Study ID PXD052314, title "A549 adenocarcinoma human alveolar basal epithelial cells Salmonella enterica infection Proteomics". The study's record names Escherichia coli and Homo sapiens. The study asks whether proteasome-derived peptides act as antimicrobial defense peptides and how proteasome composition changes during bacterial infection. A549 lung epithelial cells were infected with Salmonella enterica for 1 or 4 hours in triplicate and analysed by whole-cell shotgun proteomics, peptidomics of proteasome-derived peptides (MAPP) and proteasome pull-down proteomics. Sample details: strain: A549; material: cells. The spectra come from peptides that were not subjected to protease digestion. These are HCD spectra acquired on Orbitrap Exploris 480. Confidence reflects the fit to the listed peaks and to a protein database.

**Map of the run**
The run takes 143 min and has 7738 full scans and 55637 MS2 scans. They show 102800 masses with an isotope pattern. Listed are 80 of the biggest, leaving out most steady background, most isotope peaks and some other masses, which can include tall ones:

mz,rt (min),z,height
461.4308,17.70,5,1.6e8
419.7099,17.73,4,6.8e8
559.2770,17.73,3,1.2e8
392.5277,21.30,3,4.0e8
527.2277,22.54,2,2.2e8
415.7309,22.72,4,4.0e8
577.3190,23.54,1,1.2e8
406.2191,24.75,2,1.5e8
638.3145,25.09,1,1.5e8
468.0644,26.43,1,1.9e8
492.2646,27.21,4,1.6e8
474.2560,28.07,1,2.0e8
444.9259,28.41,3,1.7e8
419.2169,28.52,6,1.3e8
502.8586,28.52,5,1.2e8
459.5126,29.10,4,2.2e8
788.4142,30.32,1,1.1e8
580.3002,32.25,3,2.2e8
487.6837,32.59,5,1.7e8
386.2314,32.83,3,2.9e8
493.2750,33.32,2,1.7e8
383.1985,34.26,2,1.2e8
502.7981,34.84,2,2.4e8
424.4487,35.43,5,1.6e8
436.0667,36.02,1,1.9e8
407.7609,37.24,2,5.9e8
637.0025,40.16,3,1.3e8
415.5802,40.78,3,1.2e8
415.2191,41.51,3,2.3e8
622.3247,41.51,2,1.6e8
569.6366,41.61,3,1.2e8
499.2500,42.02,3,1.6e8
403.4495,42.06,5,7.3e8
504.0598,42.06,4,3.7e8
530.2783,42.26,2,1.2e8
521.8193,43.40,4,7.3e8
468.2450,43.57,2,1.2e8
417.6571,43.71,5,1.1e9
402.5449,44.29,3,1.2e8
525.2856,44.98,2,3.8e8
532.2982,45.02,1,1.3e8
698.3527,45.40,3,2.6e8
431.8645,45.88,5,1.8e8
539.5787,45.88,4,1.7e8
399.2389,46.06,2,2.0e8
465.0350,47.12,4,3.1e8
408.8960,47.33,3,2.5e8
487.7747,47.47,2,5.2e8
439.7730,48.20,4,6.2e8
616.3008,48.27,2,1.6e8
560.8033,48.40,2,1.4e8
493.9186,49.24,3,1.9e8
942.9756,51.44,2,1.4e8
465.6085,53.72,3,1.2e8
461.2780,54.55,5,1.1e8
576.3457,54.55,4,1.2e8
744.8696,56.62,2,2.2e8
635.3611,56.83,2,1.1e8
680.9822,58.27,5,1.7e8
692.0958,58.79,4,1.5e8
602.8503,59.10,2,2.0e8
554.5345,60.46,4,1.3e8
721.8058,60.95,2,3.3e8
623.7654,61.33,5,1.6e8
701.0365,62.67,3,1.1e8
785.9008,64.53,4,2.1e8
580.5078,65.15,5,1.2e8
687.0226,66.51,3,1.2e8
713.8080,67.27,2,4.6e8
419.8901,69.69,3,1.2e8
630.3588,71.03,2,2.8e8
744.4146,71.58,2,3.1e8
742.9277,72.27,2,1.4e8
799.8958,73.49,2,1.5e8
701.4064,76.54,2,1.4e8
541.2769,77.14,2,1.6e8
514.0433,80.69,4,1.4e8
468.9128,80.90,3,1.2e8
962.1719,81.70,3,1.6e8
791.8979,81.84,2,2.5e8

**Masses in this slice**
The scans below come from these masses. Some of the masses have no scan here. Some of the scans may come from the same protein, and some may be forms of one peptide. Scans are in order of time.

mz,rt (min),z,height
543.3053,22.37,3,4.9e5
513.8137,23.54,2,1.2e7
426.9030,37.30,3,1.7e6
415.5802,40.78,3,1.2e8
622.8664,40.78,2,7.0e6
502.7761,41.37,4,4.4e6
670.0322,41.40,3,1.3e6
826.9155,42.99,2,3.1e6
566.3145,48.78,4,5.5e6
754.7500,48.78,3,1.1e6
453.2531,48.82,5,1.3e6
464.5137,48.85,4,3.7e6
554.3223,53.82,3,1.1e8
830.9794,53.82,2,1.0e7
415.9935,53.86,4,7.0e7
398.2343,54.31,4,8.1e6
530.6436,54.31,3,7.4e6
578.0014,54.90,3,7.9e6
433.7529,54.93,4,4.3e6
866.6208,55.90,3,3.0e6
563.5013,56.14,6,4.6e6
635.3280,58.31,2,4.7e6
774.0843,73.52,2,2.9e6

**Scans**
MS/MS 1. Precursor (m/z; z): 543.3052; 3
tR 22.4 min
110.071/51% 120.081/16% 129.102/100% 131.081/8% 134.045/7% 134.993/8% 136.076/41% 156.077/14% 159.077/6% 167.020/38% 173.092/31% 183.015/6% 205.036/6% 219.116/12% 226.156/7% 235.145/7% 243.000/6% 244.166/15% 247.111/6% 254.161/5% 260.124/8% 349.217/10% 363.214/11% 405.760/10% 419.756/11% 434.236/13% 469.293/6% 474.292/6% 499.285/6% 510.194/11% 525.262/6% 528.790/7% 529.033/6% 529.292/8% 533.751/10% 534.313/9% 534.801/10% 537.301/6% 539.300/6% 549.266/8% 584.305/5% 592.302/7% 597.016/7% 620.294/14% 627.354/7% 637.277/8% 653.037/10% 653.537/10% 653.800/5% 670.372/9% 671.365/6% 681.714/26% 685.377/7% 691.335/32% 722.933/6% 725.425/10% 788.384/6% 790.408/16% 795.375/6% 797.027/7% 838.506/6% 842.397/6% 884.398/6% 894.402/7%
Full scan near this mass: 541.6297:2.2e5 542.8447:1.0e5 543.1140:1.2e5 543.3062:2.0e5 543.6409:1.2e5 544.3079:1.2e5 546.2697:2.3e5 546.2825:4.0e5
Proposed sequence: KFRHGVIVAADSRAT
Estimated confidence: 0.90
Source protein: Proteasome subunit beta type-5 (PSMB5, P28074)
Marked peaks:
110.071/51%[H immonium] 120.081/16%[F immonium] 129.102/100%[none] 131.081/8%[none] 134.045/7%[none] 134.993/8%[none] 136.076/41%[none] 156.077/14%[none] 159.077/6%[none] 167.020/38%[none] 173.092/31%[y2-H2O] 183.015/6%[none] 205.036/6%[none] 219.116/12%[none] 226.156/7%[none] 235.145/7%[none] 243.000/6%[none] 244.166/15%[none] 247.111/6%[none] 254.161/5%[none] 260.124/8%[none] 349.217/10%[none] 363.214/11%[b6++] 405.760/10%[none] 419.756/11%[b7++] 434.236/13%[y4] 469.293/6%[b8++] 474.292/6%[none] 499.285/6%[none] 510.194/11%[none] 525.262/6%[none] 528.790/7%[none] 529.033/6%[none] 529.292/8%[none] 533.751/10%[none] 534.313/9%[none] 534.801/10%[none] 537.301/6%[p-H2O+++] 539.300/6%[none] 549.266/8%[y5] 584.305/5%[none] 592.302/7%[none] 597.016/7%[none] 620.294/14%[y6] 627.354/7%[none] 637.277/8%[none] 653.037/10%[none] 653.537/10%[none] 653.800/5%[none] 670.372/9%[none] 671.365/6%[none] 681.714/26%[none] 685.377/7%[none] 691.335/32%[y7] 722.933/6%[none] 725.425/10%[b6] 788.384/6%[none] 790.408/16%[y8] 795.375/6%[none] 797.027/7%[none] 838.506/6%[b7] 842.397/6%[none] 884.398/6%[none] 894.402/7%[none]

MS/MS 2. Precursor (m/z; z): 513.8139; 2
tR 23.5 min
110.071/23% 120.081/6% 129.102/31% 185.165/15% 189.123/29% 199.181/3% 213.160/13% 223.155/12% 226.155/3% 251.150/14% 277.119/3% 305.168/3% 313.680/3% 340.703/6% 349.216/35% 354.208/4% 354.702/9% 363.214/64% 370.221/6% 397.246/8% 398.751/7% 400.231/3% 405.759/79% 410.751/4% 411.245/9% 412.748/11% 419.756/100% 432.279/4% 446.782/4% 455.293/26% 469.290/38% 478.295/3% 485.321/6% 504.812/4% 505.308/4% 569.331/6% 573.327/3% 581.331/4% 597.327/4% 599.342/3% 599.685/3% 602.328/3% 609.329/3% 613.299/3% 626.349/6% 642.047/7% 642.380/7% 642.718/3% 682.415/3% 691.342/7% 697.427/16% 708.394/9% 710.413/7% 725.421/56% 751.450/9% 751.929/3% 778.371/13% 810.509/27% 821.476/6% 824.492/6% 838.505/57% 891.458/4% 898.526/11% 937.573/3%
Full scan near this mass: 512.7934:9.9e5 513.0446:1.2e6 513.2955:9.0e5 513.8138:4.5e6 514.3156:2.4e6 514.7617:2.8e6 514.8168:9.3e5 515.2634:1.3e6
Relative to scan 1, this peptide measures about 601.28 Da lighter. Recurring here: scan 1's b6, b6++, b7, b7++ and b8++. Moved by the same mass: that scan's y8 to 189.123 (y2 here).
Proposed sequence: KFRHGVIVA
Estimated confidence: 0.99
Source protein: Proteasome subunit beta type-5 (PSMB5, P28074)
Marked peaks:
110.071/23%[H immonium] 120.081/6%[F immonium] 129.102/31%[none] 185.165/15%[internal VI-CO] 189.123/29%[y2] 199.181/3%[none] 213.160/13%[internal VI] 223.155/12%[none] 226.155/3%[none] 251.150/14%[none] 277.119/3%[none] 305.168/3%[b5-NH3++] 313.680/3%[b5++] 340.703/6%[none] 349.216/35%[none] 354.208/4%[b6-H2O++] 354.702/9%[b6-NH3++] 363.214/64%[b6++] 370.221/6%[none] 397.246/8%[none] 398.751/7%[none] 400.231/3%[none] 405.759/79%[none] 410.751/4%[b7-H2O++] 411.245/9%[b7-NH3++] 412.748/11%[none] 419.756/100%[b7++] 432.279/4%[none] 446.782/4%[none] 455.293/26%[none] 469.290/38%[b8++] 478.295/3%[none] 485.321/6%[none] 504.812/4%[p-H2O++] 505.308/4%[none] 569.331/6%[b4] 573.327/3%[none] 581.331/4%[none] 597.327/4%[none] 599.342/3%[none] 599.685/3%[none] 602.328/3%[none] 609.329/3%[b5-NH3] 613.299/3%[none] 626.349/6%[b5] 642.047/7%[none] 642.380/7%[none] 642.718/3%[none] 682.415/3%[none] 691.342/7%[none] 697.427/16%[a6] 708.394/9%[b6-NH3] 710.413/7%[none] 725.421/56%[b6] 751.450/9%[y7] 751.929/3%[none] 778.371/13%[none] 810.509/27%[a7] 821.476/6%[b7-NH3] 824.492/6%[none] 838.505/57%[b7] 891.458/4%[none] 898.526/11%[y8] 937.573/3%[b8]

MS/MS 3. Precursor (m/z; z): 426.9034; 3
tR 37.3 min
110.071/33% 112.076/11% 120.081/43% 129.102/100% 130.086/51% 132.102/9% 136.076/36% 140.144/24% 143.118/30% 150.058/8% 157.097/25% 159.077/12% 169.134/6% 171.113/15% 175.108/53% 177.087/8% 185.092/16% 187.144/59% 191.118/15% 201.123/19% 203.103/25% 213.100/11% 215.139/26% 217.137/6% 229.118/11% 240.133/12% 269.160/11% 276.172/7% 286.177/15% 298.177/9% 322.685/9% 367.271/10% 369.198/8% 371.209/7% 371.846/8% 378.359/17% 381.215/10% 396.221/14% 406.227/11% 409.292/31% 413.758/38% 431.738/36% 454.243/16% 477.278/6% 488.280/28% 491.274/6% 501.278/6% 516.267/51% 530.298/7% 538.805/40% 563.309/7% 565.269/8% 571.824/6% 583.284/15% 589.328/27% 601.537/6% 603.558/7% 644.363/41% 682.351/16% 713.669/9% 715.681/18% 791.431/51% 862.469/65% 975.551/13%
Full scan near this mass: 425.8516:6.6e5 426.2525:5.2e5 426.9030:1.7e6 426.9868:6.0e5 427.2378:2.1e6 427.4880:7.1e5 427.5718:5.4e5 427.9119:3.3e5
Proposed sequence: TTTLAFKFRHG
Estimated confidence: 0.99
Source protein: Proteasome subunit beta type-5 (PSMB5, P28074)
Marked peaks:
110.071/33%[H immonium] 112.076/11%[none] 120.081/43%[F immonium] 129.102/100%[none] 130.086/51%[none] 132.102/9%[none] 136.076/36%[none] 140.144/24%[none] 143.118/30%[none] 150.058/8%[none] 157.097/25%[none] 159.077/12%[none] 169.134/6%[none] 171.113/15%[none] 175.108/53%[a2] 177.087/8%[none] 185.092/16%[b2-H2O] 187.144/59%[internal TL-CO] 191.118/15%[none] 201.123/19%[none] 203.103/25%[b2] 213.100/11%[y2] 215.139/26%[internal TL] 217.137/6%[none] 229.118/11%[none] 240.133/12%[none] 269.160/11%[none] 276.172/7%[internal FK] 286.177/15%[internal TLA] 298.177/9%[none] 322.685/9%[y5++] 367.271/10%[none] 369.198/8%[y3] 371.209/7%[none] 371.846/8%[none] 378.359/17%[none] 381.215/10%[none] 396.221/14%[y6++] 406.227/11%[none] 409.292/31%[none] 413.758/38%[none] 431.738/36%[y7++] 454.243/16%[none] 477.278/6%[none] 488.280/28%[none] 491.274/6%[none] 501.278/6%[none] 516.267/51%[y4] 530.298/7%[none] 538.805/40%[y9++] 563.309/7%[none] 565.269/8%[none] 571.824/6%[none] 583.284/15%[none] 589.328/27%[y10++] 601.537/6%[none] 603.558/7%[none] 644.363/41%[y5] 682.351/16%[none] 713.669/9%[none] 715.681/18%[none] 791.431/51%[y6] 862.469/65%[y7] 975.551/13%[y8]

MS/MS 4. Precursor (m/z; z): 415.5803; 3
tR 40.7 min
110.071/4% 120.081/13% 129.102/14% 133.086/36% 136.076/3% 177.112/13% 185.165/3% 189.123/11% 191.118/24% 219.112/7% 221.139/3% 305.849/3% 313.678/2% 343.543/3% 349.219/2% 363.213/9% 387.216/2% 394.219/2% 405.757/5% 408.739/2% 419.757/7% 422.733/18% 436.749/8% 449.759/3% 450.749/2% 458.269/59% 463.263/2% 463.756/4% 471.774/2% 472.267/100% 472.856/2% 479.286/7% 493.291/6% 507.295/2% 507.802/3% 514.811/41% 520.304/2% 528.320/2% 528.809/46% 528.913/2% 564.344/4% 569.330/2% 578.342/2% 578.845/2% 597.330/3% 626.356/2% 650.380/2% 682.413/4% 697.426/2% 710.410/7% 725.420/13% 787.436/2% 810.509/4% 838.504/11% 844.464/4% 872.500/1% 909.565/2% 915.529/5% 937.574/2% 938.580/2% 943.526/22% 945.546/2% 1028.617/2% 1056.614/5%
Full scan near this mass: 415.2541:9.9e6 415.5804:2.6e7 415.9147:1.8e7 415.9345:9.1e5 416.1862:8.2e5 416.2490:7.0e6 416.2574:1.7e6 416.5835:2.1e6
Compared with scan 2, this peptide measures about 218.11 Da heavier. Recurring here: scan 2's y2. Shifted by that mass, divided by the ion's charge: that scan's b4 to 787.436 (b6 here), b5 to 844.464 (b7 here), b5++ to 422.733 (b7++ here), b6 to 943.526 (b8 here), b6++ to 472.267 (b8++ here).
Proposed sequence: AFKFRHGVIVA
Estimated confidence: 0.99
Source protein: Proteasome subunit beta type-5 (PSMB5, P28074)
Marked peaks:
110.071/4%[H immonium] 120.081/13%[F immonium] 129.102/14%[none] 133.086/36%[none] 136.076/3%[none] 177.112/13%[none] 185.165/3%[none] 189.123/11%[y2] 191.118/24%[a2] 219.112/7%[b2] 221.139/3%[none] 305.849/3%[none] 313.678/2%[none] 343.543/3%[none] 349.219/2%[none] 363.213/9%[none] 387.216/2%[none] 394.219/2%[b6++] 405.757/5%[none] 408.739/2%[none] 419.757/7%[none] 422.733/18%[b7++] 436.749/8%[none] 449.759/3%[none] 450.749/2%[none] 458.269/59%[none] 463.263/2%[b8-H2O++] 463.756/4%[b8-NH3++] 471.774/2%[none] 472.267/100%[b8++] 472.856/2%[none] 479.286/7%[none] 493.291/6%[none] 507.295/2%[none] 507.802/3%[none] 514.811/41%[none] 520.304/2%[none] 528.320/2%[none] 528.809/46%[b9++] 528.913/2%[none] 564.344/4%[none] 569.330/2%[internal KFRH] 578.342/2%[b10++] 578.845/2%[b10++ 13C] 597.330/3%[none] 626.356/2%[none] 650.380/2%[b5] 682.413/4%[none] 697.426/2%[none] 710.410/7%[none] 725.420/13%[none] 787.436/2%[b6] 810.509/4%[none] 838.504/11%[none] 844.464/4%[b7] 872.500/1%[none] 909.565/2%[none] 915.529/5%[a8] 937.574/2%[none] 938.580/2%[none] 943.526/22%[b8] 945.546/2%[none] 1028.617/2%[a9] 1056.614/5%[b9]

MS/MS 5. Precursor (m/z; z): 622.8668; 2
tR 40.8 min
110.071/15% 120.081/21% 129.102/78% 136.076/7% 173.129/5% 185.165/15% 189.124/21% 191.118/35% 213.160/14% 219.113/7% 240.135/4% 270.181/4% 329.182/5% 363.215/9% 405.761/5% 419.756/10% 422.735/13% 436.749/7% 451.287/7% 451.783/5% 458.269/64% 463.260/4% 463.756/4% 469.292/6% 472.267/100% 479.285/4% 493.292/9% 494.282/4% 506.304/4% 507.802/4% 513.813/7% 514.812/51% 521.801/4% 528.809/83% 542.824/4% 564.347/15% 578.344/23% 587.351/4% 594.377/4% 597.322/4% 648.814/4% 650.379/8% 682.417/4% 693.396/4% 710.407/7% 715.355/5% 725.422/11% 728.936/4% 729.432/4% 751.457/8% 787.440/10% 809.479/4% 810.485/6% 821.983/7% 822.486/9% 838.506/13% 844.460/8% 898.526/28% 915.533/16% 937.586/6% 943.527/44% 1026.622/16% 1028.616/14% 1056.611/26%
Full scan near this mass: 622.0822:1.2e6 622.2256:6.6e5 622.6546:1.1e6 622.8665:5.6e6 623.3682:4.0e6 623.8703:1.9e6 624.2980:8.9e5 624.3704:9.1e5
Same neutral mass as scan 4, at another charge and at about the same time. The peaks in common include that scan's b7, b7++, b8, b8++, b9, b9++, b10++ and y2.
Proposed sequence: AFKFRHGVIVA
Estimated confidence: 0.99
Source protein: Proteasome subunit beta type-5 (PSMB5, P28074)
Marked peaks:
110.071/15%[H immonium] 120.081/21%[F immonium] 129.102/78%[none] 136.076/7%[none] 173.129/5%[none] 185.165/15%[internal VI-CO] 189.124/21%[y2] 191.118/35%[a2] 213.160/14%[internal VI] 219.113/7%[b2] 240.135/4%[none] 270.181/4%[internal GVI] 329.182/5%[none] 363.215/9%[none] 405.761/5%[none] 419.756/10%[none] 422.735/13%[b7++] 436.749/7%[none] 451.287/7%[none] 451.783/5%[none] 458.269/64%[none] 463.260/4%[b8-H2O++] 463.756/4%[b8-NH3++] 469.292/6%[none] 472.267/100%[b8++] 479.285/4%[none] 493.292/9%[none] 494.282/4%[b4] 506.304/4%[none] 507.802/4%[none] 513.813/7%[y9++] 514.812/51%[none] 521.801/4%[none] 528.809/83%[b9++] 542.824/4%[none] 564.347/15%[none] 578.344/23%[b10++] 587.351/4%[y10++] 594.377/4%[none] 597.322/4%[none] 648.814/4%[none] 650.379/8%[b5] 682.417/4%[none] 693.396/4%[none] 710.407/7%[none] 715.355/5%[none] 725.422/11%[none] 728.936/4%[none] 729.432/4%[none] 751.457/8%[y7] 787.440/10%[b6] 809.479/4%[none] 810.485/6%[none] 821.983/7%[none] 822.486/9%[none] 838.506/13%[none] 844.460/8%[b7] 898.526/28%[y8] 915.533/16%[a8] 937.586/6%[none] 943.527/44%[b8] 1026.622/16%[y9] 1028.616/14%[a9] 1056.611/26%[b9]

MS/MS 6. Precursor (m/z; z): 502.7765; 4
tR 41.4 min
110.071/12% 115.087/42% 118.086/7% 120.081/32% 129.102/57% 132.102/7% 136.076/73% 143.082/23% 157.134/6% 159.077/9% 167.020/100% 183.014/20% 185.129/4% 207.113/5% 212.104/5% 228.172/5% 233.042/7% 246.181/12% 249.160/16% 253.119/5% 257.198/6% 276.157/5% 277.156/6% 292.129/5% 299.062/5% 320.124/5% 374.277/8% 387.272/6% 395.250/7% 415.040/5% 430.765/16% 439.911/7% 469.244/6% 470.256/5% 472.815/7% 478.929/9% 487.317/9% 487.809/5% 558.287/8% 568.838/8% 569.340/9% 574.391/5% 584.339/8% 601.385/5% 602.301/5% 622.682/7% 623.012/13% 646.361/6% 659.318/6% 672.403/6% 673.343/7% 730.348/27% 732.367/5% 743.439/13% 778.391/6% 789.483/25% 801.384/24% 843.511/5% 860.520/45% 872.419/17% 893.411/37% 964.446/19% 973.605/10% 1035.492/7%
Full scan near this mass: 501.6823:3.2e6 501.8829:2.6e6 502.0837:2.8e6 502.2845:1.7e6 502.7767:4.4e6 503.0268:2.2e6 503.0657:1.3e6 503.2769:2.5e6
Proposed sequence: AADSRATAGAYIASQTVKKV
Estimated confidence: 0.98
Source protein: Proteasome subunit beta type-5 (PSMB5, P28074)
Marked peaks:
110.071/12%[none] 115.087/42%[a2] 118.086/7%[y1] 120.081/32%[none] 129.102/57%[none] 132.102/7%[none] 136.076/73%[Y immonium] 143.082/23%[b2] 157.134/6%[none] 159.077/9%[none] 167.020/100%[none] 183.014/20%[none] 185.129/4%[none] 207.113/5%[none] 212.104/5%[none] 228.172/5%[y2-H2O] 233.042/7%[none] 246.181/12%[y2] 249.160/16%[none] 253.119/5%[none] 257.198/6%[none] 276.157/5%[none] 277.156/6%[none] 292.129/5%[internal GAY] 299.062/5%[none] 320.124/5%[none] 374.277/8%[y3] 387.272/6%[none] 395.250/7%[y7++] 415.040/5%[none] 430.765/16%[y8++] 439.911/7%[none] 469.244/6%[none] 470.256/5%[none] 472.815/7%[none] 478.929/9%[none] 487.317/9%[none] 487.809/5%[none] 558.287/8%[none] 568.838/8%[y10++] 569.340/9%[y10++ 13C] 574.391/5%[y5] 584.339/8%[y17+++] 601.385/5%[none] 602.301/5%[none] 622.682/7%[y18+++] 623.012/13%[y18+++ 13C] 646.361/6%[y19+++] 659.318/6%[none] 672.403/6%[none] 673.343/7%[none] 730.348/27%[none] 732.367/5%[none] 743.439/13%[none] 778.391/6%[none] 789.483/25%[y7] 801.384/24%[b9] 843.511/5%[none] 860.520/45%[y8] 872.419/17%[b10] 893.411/37%[none] 964.446/19%[none] 973.605/10%[y9] 1035.492/7%[b11]

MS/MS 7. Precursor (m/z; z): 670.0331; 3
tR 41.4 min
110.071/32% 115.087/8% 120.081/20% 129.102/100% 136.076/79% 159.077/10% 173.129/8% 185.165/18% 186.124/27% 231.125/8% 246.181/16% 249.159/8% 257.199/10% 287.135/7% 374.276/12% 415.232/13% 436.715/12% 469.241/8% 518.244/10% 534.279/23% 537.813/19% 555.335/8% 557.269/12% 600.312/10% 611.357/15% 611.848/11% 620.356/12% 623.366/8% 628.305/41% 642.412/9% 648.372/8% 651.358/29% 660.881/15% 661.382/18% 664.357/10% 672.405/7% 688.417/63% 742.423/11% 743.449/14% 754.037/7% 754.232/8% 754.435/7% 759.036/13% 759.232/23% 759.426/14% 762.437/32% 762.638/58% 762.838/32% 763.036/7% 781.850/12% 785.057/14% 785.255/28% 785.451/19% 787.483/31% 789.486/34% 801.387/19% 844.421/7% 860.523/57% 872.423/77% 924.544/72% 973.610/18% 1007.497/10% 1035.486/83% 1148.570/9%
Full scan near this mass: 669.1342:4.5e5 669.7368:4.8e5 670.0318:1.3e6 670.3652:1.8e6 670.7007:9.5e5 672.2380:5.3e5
The same neutral mass as scan 6, at another charge and at about the same time. The peaks in common include scan 6's b9, b10, b11, y2, y3, y7, y8 and y9.
Proposed sequence: AADSRATAGAYIASQTVKKV
Estimated confidence: 0.90
Source protein: Proteasome subunit beta type-5 (PSMB5, P28074)
Marked peaks:
110.071/32%[none] 115.087/8%[a2] 120.081/20%[none] 129.102/100%[none] 136.076/79%[Y immonium] 159.077/10%[none] 173.129/8%[none] 185.165/18%[none] 186.124/27%[none] 231.125/8%[none] 246.181/16%[y2] 249.159/8%[none] 257.199/10%[none] 287.135/7%[internal ASQ] 374.276/12%[y3] 415.232/13%[none] 436.715/12%[b10++] 469.241/8%[none] 518.244/10%[b11++] 534.279/23%[none] 537.813/19%[none] 555.335/8%[none] 557.269/12%[none] 600.312/10%[none] 611.357/15%[none] 611.848/11%[none] 620.356/12%[none] 623.366/8%[none] 628.305/41%[none] 642.412/9%[none] 648.372/8%[none] 651.358/29%[none] 660.881/15%[none] 661.382/18%[none] 664.357/10%[p-NH3+++] 672.405/7%[none] 688.417/63%[none] 742.423/11%[none] 743.449/14%[none] 754.037/7%[none] 754.232/8%[none] 754.435/7%[y15++] 759.036/13%[none] 759.232/23%[none] 759.426/14%[none] 762.437/32%[none] 762.638/58%[none] 762.838/32%[none] 763.036/7%[none] 781.850/12%[none] 785.057/14%[none] 785.255/28%[none] 785.451/19%[none] 787.483/31%[none] 789.486/34%[y7] 801.387/19%[b9] 844.421/7%[none] 860.523/57%[y8] 872.423/77%[b10] 924.544/72%[none] 973.610/18%[y9] 1007.497/10%[a11] 1035.486/83%[b11] 1148.570/9%[b12]

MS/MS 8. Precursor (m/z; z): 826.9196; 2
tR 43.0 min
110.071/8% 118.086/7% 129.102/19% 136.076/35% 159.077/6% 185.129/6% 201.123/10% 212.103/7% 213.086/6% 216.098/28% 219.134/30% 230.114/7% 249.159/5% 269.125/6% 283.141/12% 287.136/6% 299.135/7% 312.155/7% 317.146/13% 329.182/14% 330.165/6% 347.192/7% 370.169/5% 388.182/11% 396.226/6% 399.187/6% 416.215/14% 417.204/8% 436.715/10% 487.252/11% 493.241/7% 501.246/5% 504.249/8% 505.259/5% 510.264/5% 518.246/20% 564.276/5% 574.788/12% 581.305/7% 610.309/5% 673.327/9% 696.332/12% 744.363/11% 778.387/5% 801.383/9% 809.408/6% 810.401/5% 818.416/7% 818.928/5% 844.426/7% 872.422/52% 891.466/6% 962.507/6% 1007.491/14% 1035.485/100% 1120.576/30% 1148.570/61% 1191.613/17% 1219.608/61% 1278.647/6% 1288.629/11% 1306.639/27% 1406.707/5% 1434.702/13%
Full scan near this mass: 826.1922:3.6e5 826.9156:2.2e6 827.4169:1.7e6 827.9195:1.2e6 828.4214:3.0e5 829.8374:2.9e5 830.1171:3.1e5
Against scan 6, this peptide measures about 355.25 Da lighter. Recurring here: scan 6's b9, b10, b11 and y1. Shifted by that mass: that scan's y5 to 219.134 (y2 here), y8 to 505.259 (y5 here).
Proposed sequence: AADSRATAGAYIASQTV
Estimated confidence: 0.99
Source protein: Proteasome subunit beta type-5 (PSMB5, P28074)
Marked peaks:
110.071/8%[none] 118.086/7%[y1] 129.102/19%[none] 136.076/35%[Y immonium] 159.077/6%[internal AS] 185.129/6%[internal IA] 201.123/10%[y2-H2O] 212.103/7%[none] 213.086/6%[none] 216.098/28%[internal SQ] 219.134/30%[y2] 230.114/7%[a3] 249.159/5%[none] 269.125/6%[internal ASQ-H2O] 283.141/12%[none] 287.136/6%[internal ASQ] 299.135/7%[internal SQT-H2O] 312.155/7%[none] 317.146/13%[internal SQT] 329.182/14%[y3-H2O] 330.165/6%[y3-NH3] 347.192/7%[y3] 370.169/5%[none] 388.182/11%[internal ASQT] 396.226/6%[none] 399.187/6%[none] 416.215/14%[y4-H2O] 417.204/8%[none] 436.715/10%[b10++] 487.252/11%[y5-H2O] 493.241/7%[none] 501.246/5%[b5] 504.249/8%[none] 505.259/5%[y5] 510.264/5%[none] 518.246/20%[b11++] 564.276/5%[none] 574.788/12%[b12++] 581.305/7%[none] 610.309/5%[b13++] 673.327/9%[b7] 696.332/12%[none] 744.363/11%[b8] 778.387/5%[none] 801.383/9%[b9] 809.408/6%[none] 810.401/5%[none] 818.416/7%[none] 818.928/5%[none] 844.426/7%[a10] 872.422/52%[b10] 891.466/6%[none] 962.507/6%[none] 1007.491/14%[a11] 1035.485/100%[b11] 1120.576/30%[a12] 1148.570/61%[b12] 1191.613/17%[a13] 1219.608/61%[b13] 1278.647/6%[a14] 1288.629/11%[b14-H2O] 1306.639/27%[b14] 1406.707/5%[a15] 1434.702/13%[b15]

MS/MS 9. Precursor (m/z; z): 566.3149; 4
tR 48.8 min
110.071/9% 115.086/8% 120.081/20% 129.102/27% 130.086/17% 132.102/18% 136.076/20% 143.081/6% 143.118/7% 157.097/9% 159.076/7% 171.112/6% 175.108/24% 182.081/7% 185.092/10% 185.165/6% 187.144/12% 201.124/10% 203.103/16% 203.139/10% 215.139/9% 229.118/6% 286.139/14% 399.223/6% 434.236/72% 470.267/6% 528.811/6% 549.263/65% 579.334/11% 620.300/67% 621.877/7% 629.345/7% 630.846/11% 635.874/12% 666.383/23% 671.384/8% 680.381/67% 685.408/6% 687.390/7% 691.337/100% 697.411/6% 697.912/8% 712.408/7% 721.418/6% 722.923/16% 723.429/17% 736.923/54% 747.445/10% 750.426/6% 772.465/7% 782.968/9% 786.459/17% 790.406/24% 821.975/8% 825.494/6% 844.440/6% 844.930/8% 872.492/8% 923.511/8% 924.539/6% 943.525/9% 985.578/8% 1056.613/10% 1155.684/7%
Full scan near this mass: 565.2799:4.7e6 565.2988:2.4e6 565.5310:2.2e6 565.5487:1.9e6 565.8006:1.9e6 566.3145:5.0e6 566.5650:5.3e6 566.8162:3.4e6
Relative to scan 1, the neutral mass is about 634.34 Da heavier. Shared peaks include that scan's y4, y5, y6, y7 and y8. Moved by the same mass, divided by the ion's charge: that scan's b6++ to 680.381 (b12++ here), b7++ to 736.923 (b13++ here), b8++ to 786.459 (b14++ here).
Proposed sequence: TTTLAFKFRHGVIVAADSRAT
Estimated confidence: 0.90
Source protein: Proteasome subunit beta type-5 (PSMB5, P28074)
Marked peaks:
110.071/9%[H immonium] 115.086/8%[internal AA-CO] 120.081/20%[F immonium] 129.102/27%[internal GV-CO] 130.086/17%[none] 132.102/18%[none] 136.076/20%[none] 143.081/6%[internal AA] 143.118/7%[internal VA-CO] 157.097/9%[internal GV] 159.076/7%[none] 171.112/6%[internal VA] 175.108/24%[a2] 182.081/7%[none] 185.092/10%[b2-H2O] 185.165/6%[none] 187.144/12%[internal TL-CO] 201.124/10%[none] 203.103/16%[b2] 203.139/10%[none] 215.139/9%[internal TL] 229.118/6%[none] 286.139/14%[b3-H2O] 399.223/6%[b4-H2O] 434.236/72%[y4] 470.267/6%[none] 528.811/6%[none] 549.263/65%[y5] 579.334/11%[none] 620.300/67%[y6] 621.877/7%[none] 629.345/7%[none] 630.846/11%[b11++] 635.874/12%[none] 666.383/23%[none] 671.384/8%[none] 680.381/67%[b12++] 685.408/6%[none] 687.390/7%[y19+++] 691.337/100%[y7] 697.411/6%[none] 697.912/8%[none] 712.408/7%[none] 721.418/6%[none] 722.923/16%[none] 723.429/17%[none] 736.923/54%[b13++] 747.445/10%[none] 750.426/6%[none] 772.465/7%[none] 782.968/9%[none] 786.459/17%[b14++] 790.406/24%[y8] 821.975/8%[b15++] 825.494/6%[none] 844.440/6%[none] 844.930/8%[none] 872.492/8%[none] 923.511/8%[y17++] 924.539/6%[none] 943.525/9%[none] 985.578/8%[none] 1056.613/10%[none] 1155.684/7%[none]

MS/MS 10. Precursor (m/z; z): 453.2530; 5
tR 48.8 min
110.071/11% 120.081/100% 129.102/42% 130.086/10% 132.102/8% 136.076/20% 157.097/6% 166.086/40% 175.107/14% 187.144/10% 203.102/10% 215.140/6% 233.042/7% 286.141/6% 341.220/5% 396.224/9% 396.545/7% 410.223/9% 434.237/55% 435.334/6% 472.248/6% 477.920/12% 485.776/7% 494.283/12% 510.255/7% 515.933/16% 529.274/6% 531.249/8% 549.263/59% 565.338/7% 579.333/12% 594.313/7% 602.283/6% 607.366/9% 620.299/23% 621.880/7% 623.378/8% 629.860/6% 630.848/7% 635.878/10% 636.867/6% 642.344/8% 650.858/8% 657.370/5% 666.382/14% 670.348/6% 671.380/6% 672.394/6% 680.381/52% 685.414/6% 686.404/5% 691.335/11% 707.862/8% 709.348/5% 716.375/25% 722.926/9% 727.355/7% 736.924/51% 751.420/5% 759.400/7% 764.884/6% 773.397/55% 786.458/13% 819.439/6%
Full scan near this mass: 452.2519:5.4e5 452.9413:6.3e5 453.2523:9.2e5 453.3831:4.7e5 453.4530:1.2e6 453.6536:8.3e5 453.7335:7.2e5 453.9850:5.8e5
The same neutral mass as scan 9, in a different charge state and at about the same time. Shared peaks include scan 9's b11++, b12++, b13++, b14++, y4, y5, y6 and y7.
Proposed sequence: TTTLAFKFRHGVIVAADSRAT
Estimated confidence: 0.90
Source protein: Proteasome subunit beta type-5 (PSMB5, P28074)
Marked peaks:
110.071/11%[H immonium] 120.081/100%[F immonium] 129.102/42%[internal GV-CO] 130.086/10%[none] 132.102/8%[none] 136.076/20%[none] 157.097/6%[internal GV] 166.086/40%[none] 175.107/14%[a2] 187.144/10%[internal TL-CO] 203.102/10%[b2] 215.140/6%[internal TL] 233.042/7%[none] 286.141/6%[b3-H2O] 341.220/5%[none] 396.224/9%[none] 396.545/7%[none] 410.223/9%[none] 434.237/55%[y4] 435.334/6%[none] 472.248/6%[none] 477.920/12%[none] 485.776/7%[none] 494.283/12%[none] 510.255/7%[none] 515.933/16%[none] 529.274/6%[none] 531.249/8%[y5-H2O] 549.263/59%[y5] 565.338/7%[none] 579.333/12%[none] 594.313/7%[none] 602.283/6%[y6-H2O] 607.366/9%[none] 620.299/23%[y6] 621.880/7%[none] 623.378/8%[none] 629.860/6%[none] 630.848/7%[b11++] 635.878/10%[none] 636.867/6%[none] 642.344/8%[none] 650.858/8%[none] 657.370/5%[none] 666.382/14%[none] 670.348/6%[none] 671.380/6%[b12-H2O++] 672.394/6%[none] 680.381/52%[b12++] 685.414/6%[none] 686.404/5%[none] 691.335/11%[y7] 707.862/8%[none] 709.348/5%[none] 716.375/25%[none] 722.926/9%[none] 727.355/7%[none] 736.924/51%[b13++] 751.420/5%[none] 759.400/7%[none] 764.884/6%[none] 773.397/55%[none] 786.458/13%[b14++] 819.439/6%[none]

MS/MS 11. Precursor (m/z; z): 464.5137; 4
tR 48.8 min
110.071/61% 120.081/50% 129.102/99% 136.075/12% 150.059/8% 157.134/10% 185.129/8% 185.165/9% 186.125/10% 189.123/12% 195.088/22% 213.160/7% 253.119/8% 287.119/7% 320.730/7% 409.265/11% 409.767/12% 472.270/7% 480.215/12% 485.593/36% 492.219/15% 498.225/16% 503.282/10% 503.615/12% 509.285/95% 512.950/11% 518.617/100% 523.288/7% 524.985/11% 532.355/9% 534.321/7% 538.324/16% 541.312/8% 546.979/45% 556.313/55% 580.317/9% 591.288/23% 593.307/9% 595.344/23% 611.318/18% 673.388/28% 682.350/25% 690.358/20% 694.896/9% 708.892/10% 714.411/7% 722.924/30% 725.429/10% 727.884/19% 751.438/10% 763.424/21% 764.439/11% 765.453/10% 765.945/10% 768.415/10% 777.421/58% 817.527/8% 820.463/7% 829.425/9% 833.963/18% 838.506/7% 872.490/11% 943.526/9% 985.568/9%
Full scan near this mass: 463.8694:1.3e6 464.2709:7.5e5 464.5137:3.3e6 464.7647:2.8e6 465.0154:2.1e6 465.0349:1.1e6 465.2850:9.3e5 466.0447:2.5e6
Compared with scan 4, the neutral mass is about 610.31 Da heavier. Shared peaks include that scan's y2. Moved by the same mass, divided by the ion's charge: scan 4's b2 to 829.425 (b8 here), b7++ to 727.884 (b13++ here), b8++ to 777.421 (b14++ here), b9++ to 833.963 (b15++ here).
Proposed sequence: HGTTTLAFKFRHGVIVA
Estimated confidence: 0.98
Source protein: Proteasome subunit beta type-5 (PSMB5, P28074)
Marked peaks:
110.071/61%[H immonium] 120.081/50%[F immonium] 129.102/99%[none] 136.075/12%[none] 150.059/8%[none] 157.134/10%[internal LA-CO] 185.129/8%[internal LA] 185.165/9%[internal VI-CO] 186.125/10%[none] 189.123/12%[y2] 195.088/22%[b2] 213.160/7%[internal VI] 253.119/8%[none] 287.119/7%[none] 320.730/7%[none] 409.265/11%[none] 409.767/12%[none] 472.270/7%[none] 480.215/12%[b5-H2O] 485.593/36%[b13+++] 492.219/15%[none] 498.225/16%[b5] 503.282/10%[none] 503.615/12%[none] 509.285/95%[none] 512.950/11%[none] 518.617/100%[b14+++] 523.288/7%[none] 524.985/11%[none] 532.355/9%[none] 534.321/7%[none] 538.324/16%[none] 541.312/8%[none] 546.979/45%[none] 556.313/55%[b15+++] 580.317/9%[none] 591.288/23%[none] 593.307/9%[b6-H2O] 595.344/23%[y6] 611.318/18%[b6] 673.388/28%[none] 682.350/25%[b7] 690.358/20%[b12-H2O++] 694.896/9%[none] 708.892/10%[none] 714.411/7%[none] 722.924/30%[none] 725.429/10%[none] 727.884/19%[b13++] 751.438/10%[none] 763.424/21%[none] 764.439/11%[none] 765.453/10%[none] 765.945/10%[none] 768.415/10%[b14-H2O++] 777.421/58%[b14++] 817.527/8%[none] 820.463/7%[none] 829.425/9%[b8] 833.963/18%[b15++] 838.506/7%[none] 872.490/11%[none] 943.526/9%[none] 985.568/9%[none]

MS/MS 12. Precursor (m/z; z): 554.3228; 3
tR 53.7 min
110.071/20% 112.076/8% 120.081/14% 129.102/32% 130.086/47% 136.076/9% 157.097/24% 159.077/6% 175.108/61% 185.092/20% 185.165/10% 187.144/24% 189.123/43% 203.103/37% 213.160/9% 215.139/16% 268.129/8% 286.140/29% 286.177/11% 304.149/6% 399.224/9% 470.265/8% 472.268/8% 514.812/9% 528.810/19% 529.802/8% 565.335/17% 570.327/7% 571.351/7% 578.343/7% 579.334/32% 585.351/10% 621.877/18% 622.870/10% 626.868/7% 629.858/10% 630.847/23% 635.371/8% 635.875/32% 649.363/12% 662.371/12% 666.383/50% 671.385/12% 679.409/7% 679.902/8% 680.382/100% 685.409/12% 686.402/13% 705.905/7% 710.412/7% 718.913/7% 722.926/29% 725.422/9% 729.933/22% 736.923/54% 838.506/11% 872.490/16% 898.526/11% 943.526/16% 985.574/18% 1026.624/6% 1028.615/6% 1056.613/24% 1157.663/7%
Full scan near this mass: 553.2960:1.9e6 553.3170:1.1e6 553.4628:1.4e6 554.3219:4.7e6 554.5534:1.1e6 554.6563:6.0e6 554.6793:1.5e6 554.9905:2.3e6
Compared with scan 11, the neutral mass is about 194.08 Da lighter. The peaks in common include that scan's y2. Moved by the same mass, divided by the ion's charge: scan 11's b5 to 304.149 (b3 here), b13++ to 630.847 (b11++ here), b14++ to 680.382 (b12++ here), b15++ to 736.923 (b13++ here).
Proposed sequence: TTTLAFKFRHGVIVA
Estimated confidence: 0.99
Source protein: Proteasome subunit beta type-5 (PSMB5, P28074)
Marked peaks:
110.071/20%[H immonium] 112.076/8%[none] 120.081/14%[F immonium] 129.102/32%[internal GV-CO] 130.086/47%[none] 136.076/9%[none] 157.097/24%[internal GV] 159.077/6%[none] 175.108/61%[a2] 185.092/20%[b2-H2O] 185.165/10%[internal VI-CO] 187.144/24%[internal TL-CO] 189.123/43%[y2] 203.103/37%[b2] 213.160/9%[internal VI] 215.139/16%[internal TL] 268.129/8%[none] 286.140/29%[b3-H2O] 286.177/11%[internal TLA] 304.149/6%[b3] 399.224/9%[b4-H2O] 470.265/8%[b5-H2O] 472.268/8%[none] 514.812/9%[none] 528.810/19%[none] 529.802/8%[none] 565.335/17%[none] 570.327/7%[none] 571.351/7%[none] 578.343/7%[none] 579.334/32%[none] 585.351/10%[none] 621.877/18%[none] 622.870/10%[y11++] 626.868/7%[none] 629.858/10%[none] 630.847/23%[b11++] 635.371/8%[none] 635.875/32%[none] 649.363/12%[none] 662.371/12%[none] 666.383/50%[none] 671.385/12%[none] 679.409/7%[y12++] 679.902/8%[none] 680.382/100%[b12++] 685.409/12%[none] 686.402/13%[none] 705.905/7%[none] 710.412/7%[none] 718.913/7%[none] 722.926/29%[none] 725.422/9%[none] 729.933/22%[y13++] 736.923/54%[b13++] 838.506/11%[none] 872.490/16%[none] 898.526/11%[y8] 943.526/16%[none] 985.574/18%[none] 1026.624/6%[y9] 1028.615/6%[none] 1056.613/24%[none] 1157.663/7%[none]

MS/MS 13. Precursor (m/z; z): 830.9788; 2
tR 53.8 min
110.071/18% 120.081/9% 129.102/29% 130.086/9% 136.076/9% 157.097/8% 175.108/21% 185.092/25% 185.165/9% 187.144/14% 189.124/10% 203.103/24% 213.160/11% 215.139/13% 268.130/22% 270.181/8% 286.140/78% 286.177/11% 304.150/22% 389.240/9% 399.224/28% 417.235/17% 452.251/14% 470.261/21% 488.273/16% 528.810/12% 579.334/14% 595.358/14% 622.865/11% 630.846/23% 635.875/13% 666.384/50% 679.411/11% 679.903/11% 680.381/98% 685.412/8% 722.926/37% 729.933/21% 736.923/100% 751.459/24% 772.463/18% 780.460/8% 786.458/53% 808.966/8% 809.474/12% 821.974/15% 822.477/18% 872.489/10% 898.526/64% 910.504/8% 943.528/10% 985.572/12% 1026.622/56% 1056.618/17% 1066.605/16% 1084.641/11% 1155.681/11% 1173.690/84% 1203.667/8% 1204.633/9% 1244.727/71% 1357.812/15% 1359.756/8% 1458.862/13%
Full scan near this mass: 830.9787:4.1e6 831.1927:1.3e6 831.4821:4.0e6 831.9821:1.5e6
The same neutral mass as scan 12, at another charge and at about the same time. Shared peaks include scan 12's b12++, b13++, y2, y8, y9, y11++, y12++ and y13++.
Proposed sequence: TTTLAFKFRHGVIVA
Estimated confidence: 0.99
Source protein: Proteasome subunit beta type-5 (PSMB5, P28074)
Marked peaks:
110.071/18%[H immonium] 120.081/9%[F immonium] 129.102/29%[internal GV-CO] 130.086/9%[none] 136.076/9%[none] 157.097/8%[internal GV] 175.108/21%[a2] 185.092/25%[b2-H2O] 185.165/9%[internal VI-CO] 187.144/14%[internal TL-CO] 189.124/10%[y2] 203.103/24%[b2] 213.160/11%[internal VI] 215.139/13%[internal TL] 268.130/22%[none] 270.181/8%[internal GVI] 286.140/78%[b3-H2O] 286.177/11%[internal TLA] 304.150/22%[b3] 389.240/9%[a4] 399.224/28%[b4-H2O] 417.235/17%[b4] 452.251/14%[none] 470.261/21%[b5-H2O] 488.273/16%[b5] 528.810/12%[none] 579.334/14%[none] 595.358/14%[y6] 622.865/11%[y11++] 630.846/23%[b11++] 635.875/13%[none] 666.384/50%[none] 679.411/11%[y12++] 679.903/11%[none] 680.381/98%[b12++] 685.412/8%[none] 722.926/37%[none] 729.933/21%[y13++] 736.923/100%[b13++] 751.459/24%[y7] 772.463/18%[none] 780.460/8%[y14++] 786.458/53%[b14++] 808.966/8%[none] 809.474/12%[none] 821.974/15%[p-H2O++] 822.477/18%[p-H2O++ 13C] 872.489/10%[none] 898.526/64%[y8] 910.504/8%[b8] 943.528/10%[none] 985.572/12%[none] 1026.622/56%[y9] 1056.618/17%[none] 1066.605/16%[b9] 1084.641/11%[none] 1155.681/11%[none] 1173.690/84%[y10] 1203.667/8%[b10] 1204.633/9%[none] 1244.727/71%[y11] 1357.812/15%[y12] 1359.756/8%[b12] 1458.862/13%[y13]

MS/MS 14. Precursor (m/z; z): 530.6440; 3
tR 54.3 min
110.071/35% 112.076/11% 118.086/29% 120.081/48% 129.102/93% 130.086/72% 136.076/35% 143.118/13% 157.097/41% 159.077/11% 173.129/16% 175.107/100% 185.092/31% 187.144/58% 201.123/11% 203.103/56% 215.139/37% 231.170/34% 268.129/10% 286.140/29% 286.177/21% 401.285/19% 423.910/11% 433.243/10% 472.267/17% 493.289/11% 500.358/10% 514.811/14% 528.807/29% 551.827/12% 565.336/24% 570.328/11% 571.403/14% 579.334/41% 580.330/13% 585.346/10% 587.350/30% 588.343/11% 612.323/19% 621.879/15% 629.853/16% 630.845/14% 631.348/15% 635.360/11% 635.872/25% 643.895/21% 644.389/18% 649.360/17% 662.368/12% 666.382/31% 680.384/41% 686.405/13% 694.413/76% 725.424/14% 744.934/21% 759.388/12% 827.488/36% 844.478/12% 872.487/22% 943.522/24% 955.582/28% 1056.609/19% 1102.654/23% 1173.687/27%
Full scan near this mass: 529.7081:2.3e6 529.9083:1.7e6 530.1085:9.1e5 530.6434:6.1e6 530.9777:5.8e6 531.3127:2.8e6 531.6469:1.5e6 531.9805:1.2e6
Against scan 13, this peptide measures about 71.03 Da lighter. Shared peaks include scan 13's b2, b11++ and b12++. Shifted by that mass: that scan's y2 to 118.086 (y1 here), y8 to 827.488 (y7 here), y9 to 955.582 (y8 here), y10 to 1102.654 (y9 here), y11 to 1173.687 (y10 here).
Proposed sequence: TTTLAFKFRHGVIV
Estimated confidence: 0.99
Source protein: Proteasome subunit beta type-5 (PSMB5, P28074)
Marked peaks:
110.071/35%[H immonium] 112.076/11%[none] 118.086/29%[y1] 120.081/48%[F immonium] 129.102/93%[internal GV-CO] 130.086/72%[none] 136.076/35%[none] 143.118/13%[none] 157.097/41%[internal GV] 159.077/11%[none] 173.129/16%[none] 175.107/100%[a2] 185.092/31%[b2-H2O] 187.144/58%[internal TL-CO] 201.123/11%[none] 203.103/56%[b2] 215.139/37%[internal TL] 231.170/34%[y2] 268.129/10%[none] 286.140/29%[b3-H2O] 286.177/21%[internal TLA] 401.285/19%[none] 423.910/11%[none] 433.243/10%[internal TLAF] 472.267/17%[none] 493.289/11%[none] 500.358/10%[none] 514.811/14%[none] 528.807/29%[none] 551.827/12%[y9++] 565.336/24%[none] 570.328/11%[none] 571.403/14%[none] 579.334/41%[none] 580.330/13%[none] 585.346/10%[none] 587.350/30%[y10++] 588.343/11%[none] 612.323/19%[none] 621.879/15%[none] 629.853/16%[none] 630.845/14%[b11++] 631.348/15%[b11++ 13C] 635.360/11%[none] 635.872/25%[none] 643.895/21%[y11++] 644.389/18%[none] 649.360/17%[none] 662.368/12%[none] 666.382/31%[none] 680.384/41%[b12++] 686.405/13%[none] 694.413/76%[y12++] 725.424/14%[none] 744.934/21%[y13++] 759.388/12%[none] 827.488/36%[y7] 844.478/12%[none] 872.487/22%[none] 943.522/24%[none] 955.582/28%[y8] 1056.609/19%[none] 1102.654/23%[y9] 1173.687/27%[y10]

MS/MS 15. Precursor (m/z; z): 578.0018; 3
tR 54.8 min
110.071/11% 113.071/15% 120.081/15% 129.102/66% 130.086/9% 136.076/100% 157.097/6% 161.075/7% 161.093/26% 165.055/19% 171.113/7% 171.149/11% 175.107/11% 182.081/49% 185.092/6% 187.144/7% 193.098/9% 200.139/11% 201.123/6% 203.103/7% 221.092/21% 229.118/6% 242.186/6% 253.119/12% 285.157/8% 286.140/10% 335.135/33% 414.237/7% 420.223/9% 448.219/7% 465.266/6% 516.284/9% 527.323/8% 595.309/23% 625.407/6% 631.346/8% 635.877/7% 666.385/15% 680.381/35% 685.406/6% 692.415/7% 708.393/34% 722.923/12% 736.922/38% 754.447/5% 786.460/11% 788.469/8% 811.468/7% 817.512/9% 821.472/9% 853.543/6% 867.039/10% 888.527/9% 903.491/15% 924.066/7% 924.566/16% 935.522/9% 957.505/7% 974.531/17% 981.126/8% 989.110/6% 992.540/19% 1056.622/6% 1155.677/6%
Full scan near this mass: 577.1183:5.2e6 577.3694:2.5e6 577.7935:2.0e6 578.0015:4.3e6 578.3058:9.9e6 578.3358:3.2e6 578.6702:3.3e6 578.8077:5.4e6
Against scan 12, the neutral mass is about 71.04 Da heavier. Shared peaks include scan 12's b2, b12++ and b13++.
Proposed sequence: TTTLAFKFRHGVIVAA
Estimated confidence: 0.90
Source protein: Proteasome subunit beta type-5 (PSMB5, P28074)
Marked peaks:
110.071/11%[H immonium] 113.071/15%[none] 120.081/15%[F immonium] 129.102/66%[none] 130.086/9%[none] 136.076/100%[none] 157.097/6%[none] 161.075/7%[none] 161.093/26%[y2] 165.055/19%[none] 171.113/7%[none] 171.149/11%[none] 175.107/11%[a2] 182.081/49%[none] 185.092/6%[b2-H2O] 187.144/7%[none] 193.098/9%[none] 200.139/11%[none] 201.123/6%[none] 203.103/7%[b2] 221.092/21%[none] 229.118/6%[none] 242.186/6%[none] 253.119/12%[none] 285.157/8%[none] 286.140/10%[b3-H2O] 335.135/33%[none] 414.237/7%[none] 420.223/9%[none] 448.219/7%[none] 465.266/6%[none] 516.284/9%[none] 527.323/8%[none] 595.309/23%[none] 625.407/6%[none] 631.346/8%[none] 635.877/7%[none] 666.385/15%[none] 680.381/35%[b12++] 685.406/6%[none] 692.415/7%[none] 708.393/34%[none] 722.923/12%[none] 736.922/38%[b13++] 754.447/5%[none] 786.460/11%[b14++] 788.469/8%[none] 811.468/7%[none] 817.512/9%[none] 821.472/9%[none] 853.543/6%[none] 867.039/10%[none] 888.527/9%[none] 903.491/15%[none] 924.066/7%[none] 924.566/16%[none] 935.522/9%[none] 957.505/7%[none] 974.531/17%[none] 981.126/8%[none] 989.110/6%[none] 992.540/19%[none] 1056.622/6%[none] 1155.677/6%[none]
Likely also present: YGNLLKVDAY (2+, m/z 578.31): y1 182.081, b2 221.092, y2 253.119, b3 335.135, b4 448.219, y5 595.309, y6 708.393, b7 788.469, y7 821.472, b8 903.491, y8 935.522, b9 974.531, y9 992.540

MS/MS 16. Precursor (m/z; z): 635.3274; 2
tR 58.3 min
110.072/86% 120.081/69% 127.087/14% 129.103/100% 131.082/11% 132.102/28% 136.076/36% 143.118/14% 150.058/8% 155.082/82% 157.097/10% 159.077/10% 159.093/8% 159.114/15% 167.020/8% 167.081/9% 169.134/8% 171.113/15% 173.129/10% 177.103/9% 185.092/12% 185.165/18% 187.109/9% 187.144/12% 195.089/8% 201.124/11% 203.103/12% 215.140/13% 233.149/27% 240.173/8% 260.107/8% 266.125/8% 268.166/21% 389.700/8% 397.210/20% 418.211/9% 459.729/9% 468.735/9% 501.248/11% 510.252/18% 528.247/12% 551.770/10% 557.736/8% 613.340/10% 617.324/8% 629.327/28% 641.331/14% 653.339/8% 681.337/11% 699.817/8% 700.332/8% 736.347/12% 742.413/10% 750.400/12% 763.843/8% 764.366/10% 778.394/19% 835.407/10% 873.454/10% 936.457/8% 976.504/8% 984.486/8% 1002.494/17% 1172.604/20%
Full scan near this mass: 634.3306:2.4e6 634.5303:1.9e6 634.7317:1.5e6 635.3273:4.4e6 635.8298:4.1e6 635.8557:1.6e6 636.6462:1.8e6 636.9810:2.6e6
Proposed sequence: PGIEMLHGTTTL
Estimated confidence: 0.99
Source protein: Proteasome subunit beta type-5 (PSMB5, P28074)
Marked peaks:
110.072/86%[H immonium] 120.081/69%[none] 127.087/14%[a2] 129.103/100%[none] 131.082/11%[internal GT-CO] 132.102/28%[y1] 136.076/36%[none] 143.118/14%[internal GI-CO] 150.058/8%[none] 155.082/82%[b2] 157.097/10%[none] 159.077/10%[internal GT] 159.093/8%[none] 159.114/15%[none] 167.020/8%[none] 167.081/9%[none] 169.134/8%[none] 171.113/15%[internal GI] 173.129/10%[none] 177.103/9%[none] 185.092/12%[internal TT-H2O] 185.165/18%[none] 187.109/9%[none] 187.144/12%[none] 195.089/8%[internal HG] 201.124/11%[none] 203.103/12%[internal TT] 215.140/13%[y2-H2O] 233.149/27%[y2] 240.173/8%[a3] 260.107/8%[none] 266.125/8%[none] 268.166/21%[b3] 389.700/8%[b7++] 397.210/20%[b4] 418.211/9%[b8++] 459.729/9%[b9-H2O++] 468.735/9%[b9++] 501.248/11%[none] 510.252/18%[b10-H2O++] 528.247/12%[b5] 551.770/10%[none] 557.736/8%[none] 613.340/10%[a6] 617.324/8%[none] 629.327/28%[y6] 641.331/14%[b6] 653.339/8%[none] 681.337/11%[none] 699.817/8%[none] 700.332/8%[none] 736.347/12%[none] 742.413/10%[y7] 750.400/12%[a7] 763.843/8%[none] 764.366/10%[none] 778.394/19%[b7] 835.407/10%[b8] 873.454/10%[y8] 936.457/8%[b9] 976.504/8%[none] 984.486/8%[y9-H2O] 1002.494/17%[y9] 1172.604/20%[y11]

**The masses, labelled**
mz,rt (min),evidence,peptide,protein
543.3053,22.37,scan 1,KFRHGVIVAADSRAT,PSMB5
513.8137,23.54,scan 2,KFRHGVIVA,PSMB5
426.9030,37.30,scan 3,TTTLAFKFRHG,PSMB5
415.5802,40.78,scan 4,AFKFRHGVIVA,PSMB5
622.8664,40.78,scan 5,AFKFRHGVIVA,PSMB5
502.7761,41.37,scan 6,AADSRATAGAYIASQTVKKV,PSMB5
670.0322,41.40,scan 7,AADSRATAGAYIASQTVKKV,PSMB5
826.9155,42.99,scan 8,AADSRATAGAYIASQTV,PSMB5
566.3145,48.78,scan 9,TTTLAFKFRHGVIVAADSRAT,PSMB5
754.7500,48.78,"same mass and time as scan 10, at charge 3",TTTLAFKFRHGVIVAADSRAT,PSMB5
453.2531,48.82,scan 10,TTTLAFKFRHGVIVAADSRAT,PSMB5
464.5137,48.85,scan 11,HGTTTLAFKFRHGVIVA,PSMB5
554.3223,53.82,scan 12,TTTLAFKFRHGVIVA,PSMB5
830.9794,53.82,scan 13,TTTLAFKFRHGVIVA,PSMB5
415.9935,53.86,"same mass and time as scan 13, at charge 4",TTTLAFKFRHGVIVA,PSMB5
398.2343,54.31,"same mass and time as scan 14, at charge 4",TTTLAFKFRHGVIV,PSMB5
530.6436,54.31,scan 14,TTTLAFKFRHGVIV,PSMB5
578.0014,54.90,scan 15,TTTLAFKFRHGVIVAA,PSMB5
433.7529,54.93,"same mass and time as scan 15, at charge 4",TTTLAFKFRHGVIVAA,PSMB5
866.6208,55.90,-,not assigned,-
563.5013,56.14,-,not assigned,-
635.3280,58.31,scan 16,PGIEMLHGTTTL,PSMB5
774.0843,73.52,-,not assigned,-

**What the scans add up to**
- Scans 1, 2, 3, 4, 5, 6, 7, 8, 9, 10, 11, 12, 13, 14, 15 and 16: 12 peptides of Proteasome subunit beta type-5 (PSMB5, P28074). These scans cover residues 52-93 of its 263 residues.